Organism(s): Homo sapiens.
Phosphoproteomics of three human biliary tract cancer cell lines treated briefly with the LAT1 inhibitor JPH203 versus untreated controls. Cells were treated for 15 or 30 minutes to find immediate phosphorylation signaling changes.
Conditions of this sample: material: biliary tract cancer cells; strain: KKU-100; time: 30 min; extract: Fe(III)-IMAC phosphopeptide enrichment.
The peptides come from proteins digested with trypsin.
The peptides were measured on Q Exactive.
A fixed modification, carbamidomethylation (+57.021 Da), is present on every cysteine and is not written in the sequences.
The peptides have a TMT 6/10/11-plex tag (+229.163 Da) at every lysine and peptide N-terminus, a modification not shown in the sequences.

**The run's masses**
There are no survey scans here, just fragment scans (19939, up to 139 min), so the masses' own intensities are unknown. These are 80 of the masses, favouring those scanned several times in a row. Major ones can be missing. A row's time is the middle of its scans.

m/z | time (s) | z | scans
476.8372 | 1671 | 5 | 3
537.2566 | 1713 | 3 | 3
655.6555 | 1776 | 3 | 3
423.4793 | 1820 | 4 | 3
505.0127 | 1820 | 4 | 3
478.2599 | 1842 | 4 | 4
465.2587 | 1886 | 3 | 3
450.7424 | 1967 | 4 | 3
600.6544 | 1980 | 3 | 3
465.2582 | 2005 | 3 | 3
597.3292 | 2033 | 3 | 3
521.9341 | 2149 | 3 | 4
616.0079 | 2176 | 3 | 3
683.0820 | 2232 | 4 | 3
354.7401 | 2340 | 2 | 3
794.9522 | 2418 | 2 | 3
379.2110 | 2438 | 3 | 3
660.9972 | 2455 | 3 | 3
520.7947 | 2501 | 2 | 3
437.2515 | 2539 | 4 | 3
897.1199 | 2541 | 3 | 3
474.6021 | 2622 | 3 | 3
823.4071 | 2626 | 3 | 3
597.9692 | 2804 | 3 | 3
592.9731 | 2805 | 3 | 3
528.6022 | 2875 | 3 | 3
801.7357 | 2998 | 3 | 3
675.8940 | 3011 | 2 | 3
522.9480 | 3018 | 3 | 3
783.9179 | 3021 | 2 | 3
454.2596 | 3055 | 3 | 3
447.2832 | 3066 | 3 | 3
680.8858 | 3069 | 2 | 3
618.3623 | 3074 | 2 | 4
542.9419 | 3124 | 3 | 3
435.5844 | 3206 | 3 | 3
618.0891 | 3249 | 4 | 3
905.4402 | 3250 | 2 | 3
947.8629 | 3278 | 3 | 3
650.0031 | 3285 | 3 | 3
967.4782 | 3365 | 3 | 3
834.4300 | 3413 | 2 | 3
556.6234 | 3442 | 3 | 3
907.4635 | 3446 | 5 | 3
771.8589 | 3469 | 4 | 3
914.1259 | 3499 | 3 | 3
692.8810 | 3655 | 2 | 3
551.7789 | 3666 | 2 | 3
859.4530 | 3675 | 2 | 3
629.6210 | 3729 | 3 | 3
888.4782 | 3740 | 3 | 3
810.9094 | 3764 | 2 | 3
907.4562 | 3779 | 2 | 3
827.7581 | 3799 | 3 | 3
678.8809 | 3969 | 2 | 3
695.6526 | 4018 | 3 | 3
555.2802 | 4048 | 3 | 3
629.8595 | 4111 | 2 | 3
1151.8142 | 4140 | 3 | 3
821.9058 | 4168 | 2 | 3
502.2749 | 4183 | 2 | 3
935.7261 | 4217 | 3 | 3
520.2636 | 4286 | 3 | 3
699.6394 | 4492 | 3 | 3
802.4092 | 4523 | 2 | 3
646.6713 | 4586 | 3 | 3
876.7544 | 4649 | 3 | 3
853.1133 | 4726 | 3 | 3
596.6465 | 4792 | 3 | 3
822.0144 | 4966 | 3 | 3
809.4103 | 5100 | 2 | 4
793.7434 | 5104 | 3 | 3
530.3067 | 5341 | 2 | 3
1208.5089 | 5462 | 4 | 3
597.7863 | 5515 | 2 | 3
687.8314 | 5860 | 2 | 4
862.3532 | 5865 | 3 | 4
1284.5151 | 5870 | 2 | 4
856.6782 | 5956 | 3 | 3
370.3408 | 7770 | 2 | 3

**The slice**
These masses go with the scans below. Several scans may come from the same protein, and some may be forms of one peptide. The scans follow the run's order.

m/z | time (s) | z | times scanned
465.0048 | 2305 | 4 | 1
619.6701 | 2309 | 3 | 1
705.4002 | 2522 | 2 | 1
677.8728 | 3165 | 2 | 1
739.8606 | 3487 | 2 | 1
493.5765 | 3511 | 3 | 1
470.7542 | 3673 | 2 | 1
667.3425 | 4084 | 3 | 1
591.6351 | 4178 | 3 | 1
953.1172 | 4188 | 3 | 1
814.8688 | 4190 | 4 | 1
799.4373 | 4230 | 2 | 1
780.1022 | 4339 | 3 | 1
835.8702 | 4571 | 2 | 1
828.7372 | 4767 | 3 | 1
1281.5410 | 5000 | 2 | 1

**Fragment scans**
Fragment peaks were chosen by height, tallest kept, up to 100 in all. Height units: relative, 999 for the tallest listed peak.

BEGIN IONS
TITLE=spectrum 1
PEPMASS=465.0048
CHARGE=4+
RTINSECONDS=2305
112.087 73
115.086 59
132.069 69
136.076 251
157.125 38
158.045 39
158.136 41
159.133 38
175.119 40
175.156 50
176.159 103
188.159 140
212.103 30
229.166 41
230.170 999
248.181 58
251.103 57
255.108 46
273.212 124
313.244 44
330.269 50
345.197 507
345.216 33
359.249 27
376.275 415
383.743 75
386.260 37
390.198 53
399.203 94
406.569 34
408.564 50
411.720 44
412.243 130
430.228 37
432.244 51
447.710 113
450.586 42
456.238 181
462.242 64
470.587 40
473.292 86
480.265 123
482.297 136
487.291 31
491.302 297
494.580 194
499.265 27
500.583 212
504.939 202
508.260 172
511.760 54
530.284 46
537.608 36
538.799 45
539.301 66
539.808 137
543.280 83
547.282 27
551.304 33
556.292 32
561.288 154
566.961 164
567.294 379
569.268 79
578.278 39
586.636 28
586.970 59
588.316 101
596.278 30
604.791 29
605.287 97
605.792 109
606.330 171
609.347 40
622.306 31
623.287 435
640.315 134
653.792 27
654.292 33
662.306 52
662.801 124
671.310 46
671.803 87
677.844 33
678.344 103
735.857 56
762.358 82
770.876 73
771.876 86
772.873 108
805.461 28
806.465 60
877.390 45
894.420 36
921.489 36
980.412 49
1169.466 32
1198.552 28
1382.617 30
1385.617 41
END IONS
Marked peaks: {"112.09": "R-NH3 immonium", "136.08": "Y immonium", "230.17": "cleaved tag", "345.20": "b1", "359.25": "y1-NH3", "376.28": "y1", "390.20": "b4 2+", "412.24": "y6 3+", "447.71": "b5 2+", "450.59": "y7 3+", "456.24": "b7 3+", "473.29": "y2-H2O", "480.27": "a2", "482.30": "y4 2+", "491.30": "y2", "494.58": "b8 3+", "504.94": "y8 3+", "508.26": "b2", "539.81": "y5 2+", "588.32": "y3-H2O", "606.33": "y3", "609.35": "y6-NH3 2+", "623.29": "b3", "762.36": "b4-NH3", "877.39": "b5-NH3", "894.42": "b5"}
Call: DYDRDKDDK
Est. probability: 0.99
Source protein: Reticulocalbin-1 (RCN1, Q15293)

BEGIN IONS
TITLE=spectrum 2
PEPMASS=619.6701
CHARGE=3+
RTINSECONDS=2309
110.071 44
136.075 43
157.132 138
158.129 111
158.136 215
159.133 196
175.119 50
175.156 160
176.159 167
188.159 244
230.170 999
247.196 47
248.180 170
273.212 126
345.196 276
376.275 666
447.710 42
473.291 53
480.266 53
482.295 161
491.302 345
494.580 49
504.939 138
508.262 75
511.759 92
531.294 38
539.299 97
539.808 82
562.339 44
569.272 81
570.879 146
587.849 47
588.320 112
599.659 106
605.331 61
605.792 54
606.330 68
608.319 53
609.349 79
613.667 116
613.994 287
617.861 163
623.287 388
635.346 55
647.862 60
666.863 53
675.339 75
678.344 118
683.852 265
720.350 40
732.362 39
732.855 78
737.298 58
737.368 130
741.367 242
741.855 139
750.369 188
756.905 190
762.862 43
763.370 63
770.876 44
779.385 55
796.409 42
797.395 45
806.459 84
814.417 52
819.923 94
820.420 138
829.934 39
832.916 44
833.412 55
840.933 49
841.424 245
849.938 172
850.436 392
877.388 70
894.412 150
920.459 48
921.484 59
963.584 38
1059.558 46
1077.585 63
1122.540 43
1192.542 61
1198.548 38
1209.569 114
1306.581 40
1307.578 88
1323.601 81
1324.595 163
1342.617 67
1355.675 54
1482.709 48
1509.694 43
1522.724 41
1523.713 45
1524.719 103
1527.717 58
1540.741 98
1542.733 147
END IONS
The same neutral mass as scan 1, at another charge and at about the same time. Shared peaks include that scan's b5, b5 2+, y1, y2, y3, y4 2+, y5 2+ and y8 3+.
Marked peaks: {"136.08": "Y immonium", "230.17": "cleaved tag", "345.20": "b1", "376.28": "y1", "447.71": "b5 2+", "473.29": "y2-H2O", "480.27": "a2", "482.30": "y4 2+", "491.30": "y2", "504.94": "y8 3+", "508.26": "b2", "531.29": "y5-NH3 2+", "539.81": "y5 2+", "588.32": "y3-H2O", "606.33": "y3", "609.35": "y6-NH3 2+", "613.67": "parent-H2O 3+", "613.99": "parent-NH3 3+", "617.86": "y6 2+", "623.29": "b3", "666.86": "y7-NH3 2+", "675.34": "b7-NH3 2+", "683.85": "b7 2+", "732.36": "b8-H2O 2+", "732.86": "b8-NH3 2+", "741.37": "b8 2+", "756.91": "y8 2+", "779.39": "b4", "877.39": "b5-NH3", "894.41": "b5", "963.58": "y4"}
Call: DYDRDKDDK
Est. probability: 0.99
Source protein: Reticulocalbin-1 (RCN1, Q15293)

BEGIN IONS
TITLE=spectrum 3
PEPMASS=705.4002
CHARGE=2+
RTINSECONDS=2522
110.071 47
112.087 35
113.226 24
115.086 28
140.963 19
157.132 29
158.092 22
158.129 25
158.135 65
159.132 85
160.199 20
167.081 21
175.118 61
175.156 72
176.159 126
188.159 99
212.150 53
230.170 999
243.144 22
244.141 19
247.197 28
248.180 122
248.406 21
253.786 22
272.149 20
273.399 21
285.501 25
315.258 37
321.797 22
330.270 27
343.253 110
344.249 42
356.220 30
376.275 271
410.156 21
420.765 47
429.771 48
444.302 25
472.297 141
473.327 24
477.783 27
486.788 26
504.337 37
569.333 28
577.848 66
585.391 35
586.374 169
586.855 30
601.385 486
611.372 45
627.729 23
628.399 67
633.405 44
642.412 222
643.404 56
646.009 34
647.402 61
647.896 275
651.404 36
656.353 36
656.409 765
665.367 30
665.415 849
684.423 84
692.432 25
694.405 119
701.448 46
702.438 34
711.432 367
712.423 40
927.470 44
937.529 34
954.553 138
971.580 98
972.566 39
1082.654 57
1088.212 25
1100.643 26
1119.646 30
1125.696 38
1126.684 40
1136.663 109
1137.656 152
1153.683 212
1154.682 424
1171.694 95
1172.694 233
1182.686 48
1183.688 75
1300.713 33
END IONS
Marked peaks: {"112.09": "R-NH3 immonium", "230.17": "cleaved tag", "315.26": "a1", "343.25": "b1", "356.22": "b4-H3PO4 2+", "376.28": "y1", "420.77": "y5-H3PO4 2+", "444.30": "a2", "472.30": "b2", "504.34": "y2", "601.39": "y3", "611.37": "b3-NH3", "628.40": "b3", "656.41": "parent-H3PO4 2+", "684.42": "y4-H3PO4", "711.43": "b4-H3PO4"}
Call: LERT(ph)PQK
Est. probability: 0.99
Source protein: Replication factor C subunit 1 (RFC1, P35251)

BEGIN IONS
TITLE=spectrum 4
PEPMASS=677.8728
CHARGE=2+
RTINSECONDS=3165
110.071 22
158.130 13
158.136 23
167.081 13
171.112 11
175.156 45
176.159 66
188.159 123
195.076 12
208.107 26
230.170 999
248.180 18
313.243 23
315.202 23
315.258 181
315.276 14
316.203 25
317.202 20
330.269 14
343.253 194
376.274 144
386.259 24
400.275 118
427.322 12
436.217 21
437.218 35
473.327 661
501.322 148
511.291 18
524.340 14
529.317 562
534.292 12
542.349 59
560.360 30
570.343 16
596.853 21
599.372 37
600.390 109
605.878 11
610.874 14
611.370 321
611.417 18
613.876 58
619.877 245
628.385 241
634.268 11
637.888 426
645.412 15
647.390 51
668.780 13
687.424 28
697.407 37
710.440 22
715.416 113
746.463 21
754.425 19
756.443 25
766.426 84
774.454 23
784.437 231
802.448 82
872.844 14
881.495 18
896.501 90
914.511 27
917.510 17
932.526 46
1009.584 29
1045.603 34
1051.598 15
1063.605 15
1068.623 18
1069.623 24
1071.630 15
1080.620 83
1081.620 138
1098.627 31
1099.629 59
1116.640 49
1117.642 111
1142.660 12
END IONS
Marked peaks: {"230.17": "cleaved tag", "315.26": "a1", "343.25": "b1", "376.27": "y1", "400.28": "b2", "473.33": "y2", "501.32": "a3", "529.32": "b3", "542.35": "y3-H3PO4", "600.39": "a4", "628.39": "b4", "687.42": "a5", "697.41": "b5-H2O", "715.42": "b5", "784.44": "b6-H3PO4", "881.50": "b7-H3PO4", "914.51": "y7-H3PO4"}
Call: IGEVSS(ph)PK
Est. probability: 0.95
Source protein: Replication factor C subunit 1 (RFC1, P35251)

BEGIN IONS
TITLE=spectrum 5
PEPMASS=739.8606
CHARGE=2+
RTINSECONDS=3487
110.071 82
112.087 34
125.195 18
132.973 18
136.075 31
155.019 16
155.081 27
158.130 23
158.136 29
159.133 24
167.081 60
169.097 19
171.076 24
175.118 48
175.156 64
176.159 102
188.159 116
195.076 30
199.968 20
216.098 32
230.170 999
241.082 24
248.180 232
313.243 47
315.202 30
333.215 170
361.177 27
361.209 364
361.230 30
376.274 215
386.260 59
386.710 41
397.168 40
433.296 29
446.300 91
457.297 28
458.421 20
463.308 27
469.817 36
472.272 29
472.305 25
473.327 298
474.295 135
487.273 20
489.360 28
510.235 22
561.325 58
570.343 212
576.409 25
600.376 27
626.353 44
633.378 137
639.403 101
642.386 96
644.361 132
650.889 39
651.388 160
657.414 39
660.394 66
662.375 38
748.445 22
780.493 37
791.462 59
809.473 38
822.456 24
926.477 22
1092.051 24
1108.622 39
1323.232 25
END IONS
Marked peaks: {"230.17": "cleaved tag", "333.22": "a1", "361.21": "b1", "376.27": "y1", "446.30": "a2", "473.33": "y2", "474.30": "b2", "561.33": "b3", "639.40": "y4-H3PO4", "644.36": "b4-H3PO4"}
Call: MIST(ph)PS(ph)PK
Est. probability: 0.99
Source protein: Nuclear cap-binding protein subunit 3 (NCBP3, Q53F19)

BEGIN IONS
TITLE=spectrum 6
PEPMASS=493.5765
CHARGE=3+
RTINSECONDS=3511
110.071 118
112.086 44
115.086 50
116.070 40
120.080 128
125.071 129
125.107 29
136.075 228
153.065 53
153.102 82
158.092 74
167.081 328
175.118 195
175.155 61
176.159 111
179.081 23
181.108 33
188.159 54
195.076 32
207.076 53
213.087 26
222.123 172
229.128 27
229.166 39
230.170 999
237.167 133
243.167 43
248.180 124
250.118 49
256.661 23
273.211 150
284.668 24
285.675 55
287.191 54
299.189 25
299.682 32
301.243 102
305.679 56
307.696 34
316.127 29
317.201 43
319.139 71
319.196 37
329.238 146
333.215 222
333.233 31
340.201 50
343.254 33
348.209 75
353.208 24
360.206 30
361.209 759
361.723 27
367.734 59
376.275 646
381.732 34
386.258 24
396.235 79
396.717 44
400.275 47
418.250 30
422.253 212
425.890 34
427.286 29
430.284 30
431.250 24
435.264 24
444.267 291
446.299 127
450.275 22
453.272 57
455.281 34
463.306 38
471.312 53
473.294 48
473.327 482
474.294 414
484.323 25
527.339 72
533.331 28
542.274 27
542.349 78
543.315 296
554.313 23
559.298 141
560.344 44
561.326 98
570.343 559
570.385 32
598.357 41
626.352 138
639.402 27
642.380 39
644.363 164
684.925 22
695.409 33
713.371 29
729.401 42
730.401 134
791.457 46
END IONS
Same neutral mass as scan 5, at another charge and at about the same time. The peaks in common include that scan's b1, b2, b3, y1 and y2.
Marked peaks: {"230.17": "cleaved tag", "237.17": "y2 2+", "333.22": "a1", "361.21": "b1", "376.28": "y1", "446.30": "a2", "473.33": "y2", "474.29": "b2", "533.33": "a3", "542.35": "y3-H3PO4", "543.32": "b3-H2O", "561.33": "b3", "639.40": "y4-H3PO4", "644.36": "b4-H3PO4"}
Call: MIST(ph)PS(ph)PK
Est. probability: 0.95
Source protein: Nuclear cap-binding protein subunit 3 (NCBP3, Q53F19)

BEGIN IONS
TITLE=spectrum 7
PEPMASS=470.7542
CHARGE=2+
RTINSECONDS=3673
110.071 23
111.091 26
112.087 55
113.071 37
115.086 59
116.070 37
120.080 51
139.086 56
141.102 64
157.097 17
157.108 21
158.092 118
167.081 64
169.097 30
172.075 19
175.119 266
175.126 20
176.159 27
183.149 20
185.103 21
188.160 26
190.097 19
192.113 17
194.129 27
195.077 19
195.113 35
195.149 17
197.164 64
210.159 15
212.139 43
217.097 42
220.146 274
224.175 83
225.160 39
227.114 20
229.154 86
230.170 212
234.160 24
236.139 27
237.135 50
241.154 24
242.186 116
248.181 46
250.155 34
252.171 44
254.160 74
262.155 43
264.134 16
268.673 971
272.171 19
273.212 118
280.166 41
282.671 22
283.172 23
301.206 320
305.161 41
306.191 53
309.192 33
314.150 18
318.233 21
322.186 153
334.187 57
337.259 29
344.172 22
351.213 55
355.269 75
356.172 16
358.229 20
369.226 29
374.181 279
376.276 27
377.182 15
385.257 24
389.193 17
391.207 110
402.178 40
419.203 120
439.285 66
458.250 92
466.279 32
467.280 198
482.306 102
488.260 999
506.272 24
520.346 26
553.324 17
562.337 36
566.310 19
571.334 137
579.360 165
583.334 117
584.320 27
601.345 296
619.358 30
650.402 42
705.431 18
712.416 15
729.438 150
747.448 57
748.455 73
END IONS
Marked peaks: -
Call: no confident match

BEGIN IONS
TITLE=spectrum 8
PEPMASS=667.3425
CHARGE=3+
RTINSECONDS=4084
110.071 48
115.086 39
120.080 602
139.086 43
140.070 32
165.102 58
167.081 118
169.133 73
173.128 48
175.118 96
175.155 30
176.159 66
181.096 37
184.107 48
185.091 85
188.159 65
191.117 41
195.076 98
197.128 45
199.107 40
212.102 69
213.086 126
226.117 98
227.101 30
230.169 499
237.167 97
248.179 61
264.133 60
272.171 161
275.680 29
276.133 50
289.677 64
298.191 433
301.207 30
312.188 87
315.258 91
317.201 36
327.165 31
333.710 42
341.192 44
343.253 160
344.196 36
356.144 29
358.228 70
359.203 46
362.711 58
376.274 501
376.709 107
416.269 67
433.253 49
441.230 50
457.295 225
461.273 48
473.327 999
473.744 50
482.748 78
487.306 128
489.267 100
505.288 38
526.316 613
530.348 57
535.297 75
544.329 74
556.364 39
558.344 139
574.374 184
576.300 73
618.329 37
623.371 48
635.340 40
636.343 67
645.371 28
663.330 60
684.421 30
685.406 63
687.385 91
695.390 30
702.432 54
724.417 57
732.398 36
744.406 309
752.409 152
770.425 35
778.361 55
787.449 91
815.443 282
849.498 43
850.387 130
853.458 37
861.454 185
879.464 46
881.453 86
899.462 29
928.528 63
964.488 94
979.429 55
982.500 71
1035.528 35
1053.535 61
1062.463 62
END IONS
Marked peaks: {"120.08": "F immonium", "181.10": "int. TP-H2O", "199.11": "int. TP", "227.10": "int. PE", "230.17": "cleaved tag", "237.17": "y2 2+", "276.13": "int. FQ", "315.26": "a1", "327.17": "int. QTP", "343.25": "b1", "356.14": "int. PEE", "376.27": "y1", "457.30": "b2", "473.33": "y2", "526.32": "b3-H3PO4", "556.36": "y3-H2O", "574.37": "y3", "623.37": "b4-H3PO4", "684.42": "y4-H2O", "685.41": "y4-NH3", "702.43": "y4", "752.41": "b5-H3PO4", "849.50": "y5", "850.39": "b5", "881.45": "b6-H3PO4", "979.43": "b6", "982.50": "b7-H3PO4", "1053.54": "b8-H3PO4", "1062.46": "b7-H2O"}
Call: LNS(ph)PEETAFQTPK
Est. probability: 0.99
Source protein: Nucleoporin NDC1 (NDC1, Q9BTX1)

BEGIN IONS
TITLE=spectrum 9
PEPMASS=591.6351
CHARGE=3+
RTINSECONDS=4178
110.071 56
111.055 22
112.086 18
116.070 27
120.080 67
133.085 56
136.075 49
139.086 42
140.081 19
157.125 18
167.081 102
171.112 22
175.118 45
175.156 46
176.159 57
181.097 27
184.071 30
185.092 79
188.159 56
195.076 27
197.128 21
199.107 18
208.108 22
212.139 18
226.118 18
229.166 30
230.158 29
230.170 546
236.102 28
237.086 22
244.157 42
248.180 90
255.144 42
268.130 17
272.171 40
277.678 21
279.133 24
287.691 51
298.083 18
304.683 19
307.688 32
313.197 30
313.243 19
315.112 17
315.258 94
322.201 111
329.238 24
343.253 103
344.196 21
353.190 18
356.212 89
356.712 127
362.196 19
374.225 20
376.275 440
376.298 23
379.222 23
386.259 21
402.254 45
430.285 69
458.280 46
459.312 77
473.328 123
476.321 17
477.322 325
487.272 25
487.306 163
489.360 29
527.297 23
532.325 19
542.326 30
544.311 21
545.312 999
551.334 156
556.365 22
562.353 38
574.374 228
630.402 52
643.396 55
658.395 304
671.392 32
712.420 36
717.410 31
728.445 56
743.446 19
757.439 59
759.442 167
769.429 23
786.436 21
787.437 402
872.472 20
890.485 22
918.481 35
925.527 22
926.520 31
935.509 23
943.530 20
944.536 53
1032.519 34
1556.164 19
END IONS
Marked peaks: {"171.11": "int. PT-CO", "181.10": "int. PT-H2O", "199.11": "int. PT", "230.16": "y2-H2O 2+", "230.17": "cleaved tag", "287.69": "y3 2+", "315.26": "a1", "322.20": "y4-H3PO4 2+", "343.25": "b1", "376.28": "y1", "379.22": "y5-H3PO4 2+", "430.29": "b2", "459.31": "y2-H2O", "477.32": "y2", "527.30": "b3-H2O", "545.31": "b3", "556.37": "y3-H2O", "574.37": "y3", "630.40": "a4", "643.40": "y4-H3PO4", "658.40": "b4", "757.44": "y5-H3PO4", "759.44": "a5", "769.43": "b5-H2O", "787.44": "b5", "890.49": "a6", "918.48": "b6", "1032.52": "b7"}
Call: LSDLEMNS(ph)PTK
Est. probability: 0.99
Source protein: Isoform 3 of Rab11 family-interacting protein 3 (RAB11FIP3, O75154-3)

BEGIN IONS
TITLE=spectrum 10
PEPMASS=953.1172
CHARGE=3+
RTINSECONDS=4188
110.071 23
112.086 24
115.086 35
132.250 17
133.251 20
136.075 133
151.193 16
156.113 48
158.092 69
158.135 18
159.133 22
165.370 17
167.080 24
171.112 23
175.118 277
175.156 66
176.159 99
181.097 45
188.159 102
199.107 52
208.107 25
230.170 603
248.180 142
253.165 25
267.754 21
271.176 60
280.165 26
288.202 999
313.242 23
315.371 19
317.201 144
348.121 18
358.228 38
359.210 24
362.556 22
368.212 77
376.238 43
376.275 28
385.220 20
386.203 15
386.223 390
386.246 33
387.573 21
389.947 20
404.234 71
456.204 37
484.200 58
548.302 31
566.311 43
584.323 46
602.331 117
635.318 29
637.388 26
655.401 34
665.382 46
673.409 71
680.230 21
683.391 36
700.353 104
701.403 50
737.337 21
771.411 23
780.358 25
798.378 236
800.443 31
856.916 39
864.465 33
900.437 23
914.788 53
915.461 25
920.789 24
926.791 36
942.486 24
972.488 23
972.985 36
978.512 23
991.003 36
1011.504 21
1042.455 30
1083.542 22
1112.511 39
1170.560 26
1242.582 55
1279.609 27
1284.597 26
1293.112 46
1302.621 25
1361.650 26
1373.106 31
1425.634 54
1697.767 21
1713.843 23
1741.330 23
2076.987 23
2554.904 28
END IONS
Marked peaks: {"112.09": "R-NH3 immonium", "136.08": "Y immonium", "158.09": "y1-NH3", "171.11": "int. PT-CO", "175.12": "y1", "181.10": "int. PT-H2O", "199.11": "int. PT", "230.17": "cleaved tag", "271.18": "y2-NH3", "288.20": "y2", "317.20": "b1", "348.12": "int. MTD", "376.24": "a2", "385.22": "y3-H2O", "386.20": "y3-NH3", "386.22": "b2-H2O", "404.23": "b2", "584.32": "b4-H2O", "602.33": "b4", "635.32": "y5", "673.41": "a5", "683.39": "b5-H2O", "700.35": "y9 2+", "701.40": "b5", "780.36": "y6-H2O", "798.38": "y6", "856.92": "y12 2+", "864.47": "b6", "915.46": "int. PTDKED", "972.99": "b13 2+", "978.51": "b7", "1042.46": "y8", "1293.11": "b19-H3PO4 2+"}
Call: SSPTVYNS(ph)PTDKEDYMTDLR
Est. probability: 0.95
Source protein: Transmembrane protein 209 (TMEM209, Q96SK2)

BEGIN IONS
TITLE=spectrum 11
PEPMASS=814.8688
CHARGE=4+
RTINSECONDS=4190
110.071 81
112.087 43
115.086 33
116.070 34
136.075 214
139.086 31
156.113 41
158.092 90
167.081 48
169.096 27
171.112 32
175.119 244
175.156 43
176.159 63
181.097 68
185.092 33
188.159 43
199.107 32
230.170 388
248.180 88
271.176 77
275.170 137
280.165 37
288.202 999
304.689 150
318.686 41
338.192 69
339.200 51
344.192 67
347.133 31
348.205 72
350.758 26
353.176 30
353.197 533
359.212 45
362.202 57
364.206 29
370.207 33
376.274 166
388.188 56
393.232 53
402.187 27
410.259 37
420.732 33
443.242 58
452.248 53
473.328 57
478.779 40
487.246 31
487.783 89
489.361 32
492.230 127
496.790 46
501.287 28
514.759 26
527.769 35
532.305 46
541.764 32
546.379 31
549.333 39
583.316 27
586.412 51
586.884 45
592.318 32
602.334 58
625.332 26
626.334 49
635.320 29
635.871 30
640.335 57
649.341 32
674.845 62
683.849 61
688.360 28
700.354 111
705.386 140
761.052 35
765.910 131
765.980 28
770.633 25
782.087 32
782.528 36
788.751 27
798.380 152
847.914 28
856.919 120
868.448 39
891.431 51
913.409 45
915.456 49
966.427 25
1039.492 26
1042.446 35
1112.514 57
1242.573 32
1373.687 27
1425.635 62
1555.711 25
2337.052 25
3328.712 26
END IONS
Relative to scan 10, this peptide measures about 399.12 Da heavier. The peaks in common include scan 10's y1, y2, y5, y6, y8 and y9 2+.
Marked peaks: {"112.09": "R-NH3 immonium", "136.08": "Y immonium", "158.09": "y1-NH3", "167.08": "int. SP-H2O", "171.11": "int. PT-CO", "175.12": "y1", "181.10": "int. PT-H2O", "185.09": "int. SP", "199.11": "int. PT", "230.17": "cleaved tag", "271.18": "y2-NH3", "275.17": "b2 2+", "288.20": "y2", "318.69": "b3 2+", "353.20": "b4-H3PO4 2+", "393.23": "b1", "402.19": "b4 2+", "452.25": "b6-H3PO4 2+", "487.25": "y4-NH3", "492.23": "b6-H2O 2+", "532.31": "b2-NH3", "541.76": "b7-H2O 2+", "549.33": "b2", "583.32": "b8-H3PO4 2+", "602.33": "int. DKE", "635.32": "y5", "640.34": "b9-H3PO4 2+", "683.85": "b10-H3PO4 2+", "700.35": "y9 2+", "705.39": "b4-H3PO4", "798.38": "y6", "847.91": "y12-H3PO4 2+", "891.43": "y13-H3PO4 2+", "913.41": "y7", "1042.45": "y8"}
Call: YRSS(ph)PTVYNSPT(ph)DKEDYMTDLR
Est. probability: 0.55
Runners-up: YRSS(ph)PTVYNS(ph)PTDKEDYMTDLR, 0.40
Too few site-determining ions to place the modification firmly.
Source protein: Transmembrane protein 209 (TMEM209, Q96SK2)

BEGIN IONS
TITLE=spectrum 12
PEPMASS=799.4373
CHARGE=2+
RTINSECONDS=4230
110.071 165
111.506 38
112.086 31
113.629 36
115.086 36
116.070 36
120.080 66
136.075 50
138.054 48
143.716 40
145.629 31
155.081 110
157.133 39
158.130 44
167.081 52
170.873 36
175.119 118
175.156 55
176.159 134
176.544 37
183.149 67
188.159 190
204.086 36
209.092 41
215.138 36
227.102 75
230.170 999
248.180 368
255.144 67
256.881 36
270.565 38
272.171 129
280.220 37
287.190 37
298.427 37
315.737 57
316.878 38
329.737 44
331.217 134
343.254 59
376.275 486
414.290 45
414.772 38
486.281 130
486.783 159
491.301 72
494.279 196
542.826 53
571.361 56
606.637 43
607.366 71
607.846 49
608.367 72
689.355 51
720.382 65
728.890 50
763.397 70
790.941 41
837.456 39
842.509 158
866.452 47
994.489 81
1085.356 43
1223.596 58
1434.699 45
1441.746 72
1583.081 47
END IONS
Marked peaks: {"136.08": "Y immonium", "230.17": "cleaved tag", "331.22": "b1", "376.28": "y1", "491.30": "y2", "494.28": "b2", "607.37": "b3", "994.49": "b6"}
Call: TYLEEELDK
Est. probability: 0.70
Runners-up: none of these, 0.30
Source protein: Kynureninase (KYNU, Q16719), if the peptide is right

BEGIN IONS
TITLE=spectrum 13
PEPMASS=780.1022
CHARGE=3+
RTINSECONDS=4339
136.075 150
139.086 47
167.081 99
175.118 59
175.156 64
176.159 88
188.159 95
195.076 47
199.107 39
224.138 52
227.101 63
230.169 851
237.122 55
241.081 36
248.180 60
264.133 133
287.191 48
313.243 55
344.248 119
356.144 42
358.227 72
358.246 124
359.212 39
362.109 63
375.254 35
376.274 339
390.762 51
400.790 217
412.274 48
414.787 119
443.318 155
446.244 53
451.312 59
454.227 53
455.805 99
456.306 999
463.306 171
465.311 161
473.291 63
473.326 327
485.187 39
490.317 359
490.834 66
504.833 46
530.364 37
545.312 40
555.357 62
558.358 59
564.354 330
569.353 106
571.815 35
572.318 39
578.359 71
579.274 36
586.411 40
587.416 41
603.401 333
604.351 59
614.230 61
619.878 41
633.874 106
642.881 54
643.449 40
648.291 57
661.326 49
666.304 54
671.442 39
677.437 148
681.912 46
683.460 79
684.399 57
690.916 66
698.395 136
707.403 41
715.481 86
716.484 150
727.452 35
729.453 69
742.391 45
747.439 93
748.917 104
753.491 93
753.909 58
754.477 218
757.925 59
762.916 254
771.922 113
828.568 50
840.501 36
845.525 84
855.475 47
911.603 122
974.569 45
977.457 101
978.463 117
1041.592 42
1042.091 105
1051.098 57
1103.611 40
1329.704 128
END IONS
Marked peaks: {"230.17": "cleaved tag", "287.19": "b1", "356.14": "int. PEE", "358.23": "b2", "358.25": "b3 2+", "376.27": "y1", "414.79": "b4 2+", "456.31": "b5-H3PO4 2+", "473.29": "y2-NH3", "485.19": "int. PEEE", "490.32": "y2", "504.83": "b6-H3PO4 2+", "545.31": "b6-NH3 2+", "569.35": "b7-H3PO4 2+", "603.40": "y3", "614.23": "int. PEEEE", "633.87": "b8-H3PO4 2+", "698.40": "b9-H3PO4 2+", "715.48": "b3", "716.48": "y4", "747.44": "parent-H3PO4 3+", "762.92": "b10-H3PO4 2+", "828.57": "b4", "845.53": "y5", "911.60": "b5-H3PO4", "974.57": "y6", "1103.61": "y7", "1329.70": "y9"}
Call: GAKLT(ph)PEEEEILNK
Est. probability: 0.99
Source protein: Small ribosomal subunit protein eS8 (RPS8, P62241)

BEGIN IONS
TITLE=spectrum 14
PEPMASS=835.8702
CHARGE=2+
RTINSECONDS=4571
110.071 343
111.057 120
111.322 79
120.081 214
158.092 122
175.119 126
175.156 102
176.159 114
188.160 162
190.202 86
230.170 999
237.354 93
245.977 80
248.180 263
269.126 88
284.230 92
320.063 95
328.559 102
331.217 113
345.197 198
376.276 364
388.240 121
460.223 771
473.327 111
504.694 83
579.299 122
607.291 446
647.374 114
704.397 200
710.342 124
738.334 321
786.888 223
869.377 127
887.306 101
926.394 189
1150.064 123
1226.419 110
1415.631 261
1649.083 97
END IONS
Marked peaks: {"120.08": "F immonium", "230.17": "cleaved tag", "345.20": "b1", "376.28": "y1", "460.22": "b2", "579.30": "a3", "607.29": "b3", "647.37": "y4-H3PO4", "704.40": "y5-H3PO4", "710.34": "a4", "738.33": "b4", "786.89": "parent-H3PO4 2+", "869.38": "b5", "926.39": "b6"}
Call: DDFMMGAS(ph)MK
Est. probability: 0.99
Source protein: RRP15-like protein (RRP15, Q9Y3B9)

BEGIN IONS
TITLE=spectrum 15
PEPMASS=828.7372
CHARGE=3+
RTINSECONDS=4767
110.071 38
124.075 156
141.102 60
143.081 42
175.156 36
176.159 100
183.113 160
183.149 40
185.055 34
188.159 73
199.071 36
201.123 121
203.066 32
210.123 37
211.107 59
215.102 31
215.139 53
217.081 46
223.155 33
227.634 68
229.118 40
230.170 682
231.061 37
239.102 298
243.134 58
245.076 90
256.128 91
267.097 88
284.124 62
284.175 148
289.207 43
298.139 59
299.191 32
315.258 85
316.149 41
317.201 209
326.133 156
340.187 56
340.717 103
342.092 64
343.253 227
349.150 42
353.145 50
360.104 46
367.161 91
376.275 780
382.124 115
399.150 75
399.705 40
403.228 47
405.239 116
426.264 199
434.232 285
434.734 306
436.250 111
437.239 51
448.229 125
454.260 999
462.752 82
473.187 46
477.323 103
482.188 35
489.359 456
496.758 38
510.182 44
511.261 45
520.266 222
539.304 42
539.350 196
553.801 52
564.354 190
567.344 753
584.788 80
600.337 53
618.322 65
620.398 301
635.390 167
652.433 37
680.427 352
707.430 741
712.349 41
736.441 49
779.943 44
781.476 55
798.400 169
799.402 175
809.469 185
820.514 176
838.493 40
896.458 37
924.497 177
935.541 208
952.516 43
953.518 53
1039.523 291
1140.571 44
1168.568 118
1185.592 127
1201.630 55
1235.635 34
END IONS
Marked peaks: {"110.07": "H immonium", "183.11": "int. IS-H2O", "201.12": "int. IS", "203.07": "int. DD-CO", "215.10": "int. VD", "215.14": "int. LE-CO", "217.08": "int. ED-CO", "227.63": "b2 2+", "229.12": "int. DI", "230.17": "cleaved tag", "231.06": "int. DD", "243.13": "int. LE", "245.08": "int. ED", "284.18": "b3 2+", "289.21": "a1", "298.14": "int. DIS-H2O", "316.15": "int. DIS", "317.20": "b1", "340.72": "b4 2+", "342.09": "int. EDD-H2O", "360.10": "int. EDD", "376.28": "y1", "405.24": "b5 2+", "426.26": "a2", "436.25": "b2-H2O", "454.26": "b2", "462.75": "b6 2+", "473.19": "int. LEDD", "489.36": "y2", "511.26": "b7-H2O 2+", "520.27": "b7 2+", "539.35": "a3", "567.34": "b3", "584.79": "b8 2+", "620.40": "y3", "652.43": "a4", "680.43": "b4", "707.43": "y4", "781.48": "a5", "809.47": "b5", "820.51": "y5", "924.50": "b6", "935.54": "y6", "1039.52": "b7", "1140.57": "a8", "1168.57": "b8"}
Call: SHILEDDEN(deam)S(ph)VDISMLK
Est. probability: 0.60
Runners-up: SHILEDDENS(ph)VDISMLK at M+1, 0.25
Either deamidation, or the instrument picked a heavier isotope.
Source protein: WD repeat and HMG-box DNA-binding protein 1 (WDHD1, O75717)

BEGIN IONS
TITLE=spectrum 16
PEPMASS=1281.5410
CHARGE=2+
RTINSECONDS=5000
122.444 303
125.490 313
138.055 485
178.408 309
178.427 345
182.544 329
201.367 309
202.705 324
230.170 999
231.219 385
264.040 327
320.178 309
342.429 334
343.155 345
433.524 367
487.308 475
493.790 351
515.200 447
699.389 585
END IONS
Marked peaks: -
Call: none found

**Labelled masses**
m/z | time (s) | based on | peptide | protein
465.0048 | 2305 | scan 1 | DYDRDKDDK | RCN1
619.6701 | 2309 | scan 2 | DYDRDKDDK | RCN1
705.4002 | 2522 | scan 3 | LERT(ph)PQK | RFC1
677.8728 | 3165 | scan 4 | IGEVSS(ph)PK | RFC1
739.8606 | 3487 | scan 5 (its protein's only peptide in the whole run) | MIST(ph)PS(ph)PK | NCBP3 (rests on one peptide)
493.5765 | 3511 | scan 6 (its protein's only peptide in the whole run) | MIST(ph)PS(ph)PK | NCBP3 (rests on one peptide)
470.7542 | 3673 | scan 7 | not assigned | -
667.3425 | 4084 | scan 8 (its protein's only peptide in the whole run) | LNS(ph)PEETAFQTPK | NDC1 (rests on one peptide)
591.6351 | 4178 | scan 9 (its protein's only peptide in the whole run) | LSDLEMNS(ph)PTK | RAB11FIP3 (rests on one peptide)
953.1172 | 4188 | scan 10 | SSPTVYNS(ph)PTDKEDYMTDLR | TMEM209
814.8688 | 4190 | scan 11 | YRSS(ph)PTVYNSPT(ph)DKEDYMTDLR (site uncertain) | TMEM209
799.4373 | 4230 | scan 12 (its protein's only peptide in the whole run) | TYLEEELDK (uncertain) | KYNU, if the peptide is right (rests on one peptide)
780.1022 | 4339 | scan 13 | GAKLT(ph)PEEEEILNK | RPS8
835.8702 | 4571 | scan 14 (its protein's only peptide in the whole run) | DDFMMGAS(ph)MK | RRP15 (rests on one peptide)
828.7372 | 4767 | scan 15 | SHILEDDEN(deam)S(ph)VDISMLK (uncertain) | WDHD1
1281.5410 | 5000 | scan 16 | not assigned | -

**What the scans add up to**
- Scans 3 and 4: 2 peptides of Replication factor C subunit 1 (RFC1, P35251). These scans cover residues 307-314 and 503-509 of its 1148 residues.
- Scans 10 and 11: 2 peptides of Transmembrane protein 209 (TMEM209, Q96SK2). These scans cover residues 219-240 of its 561 residues.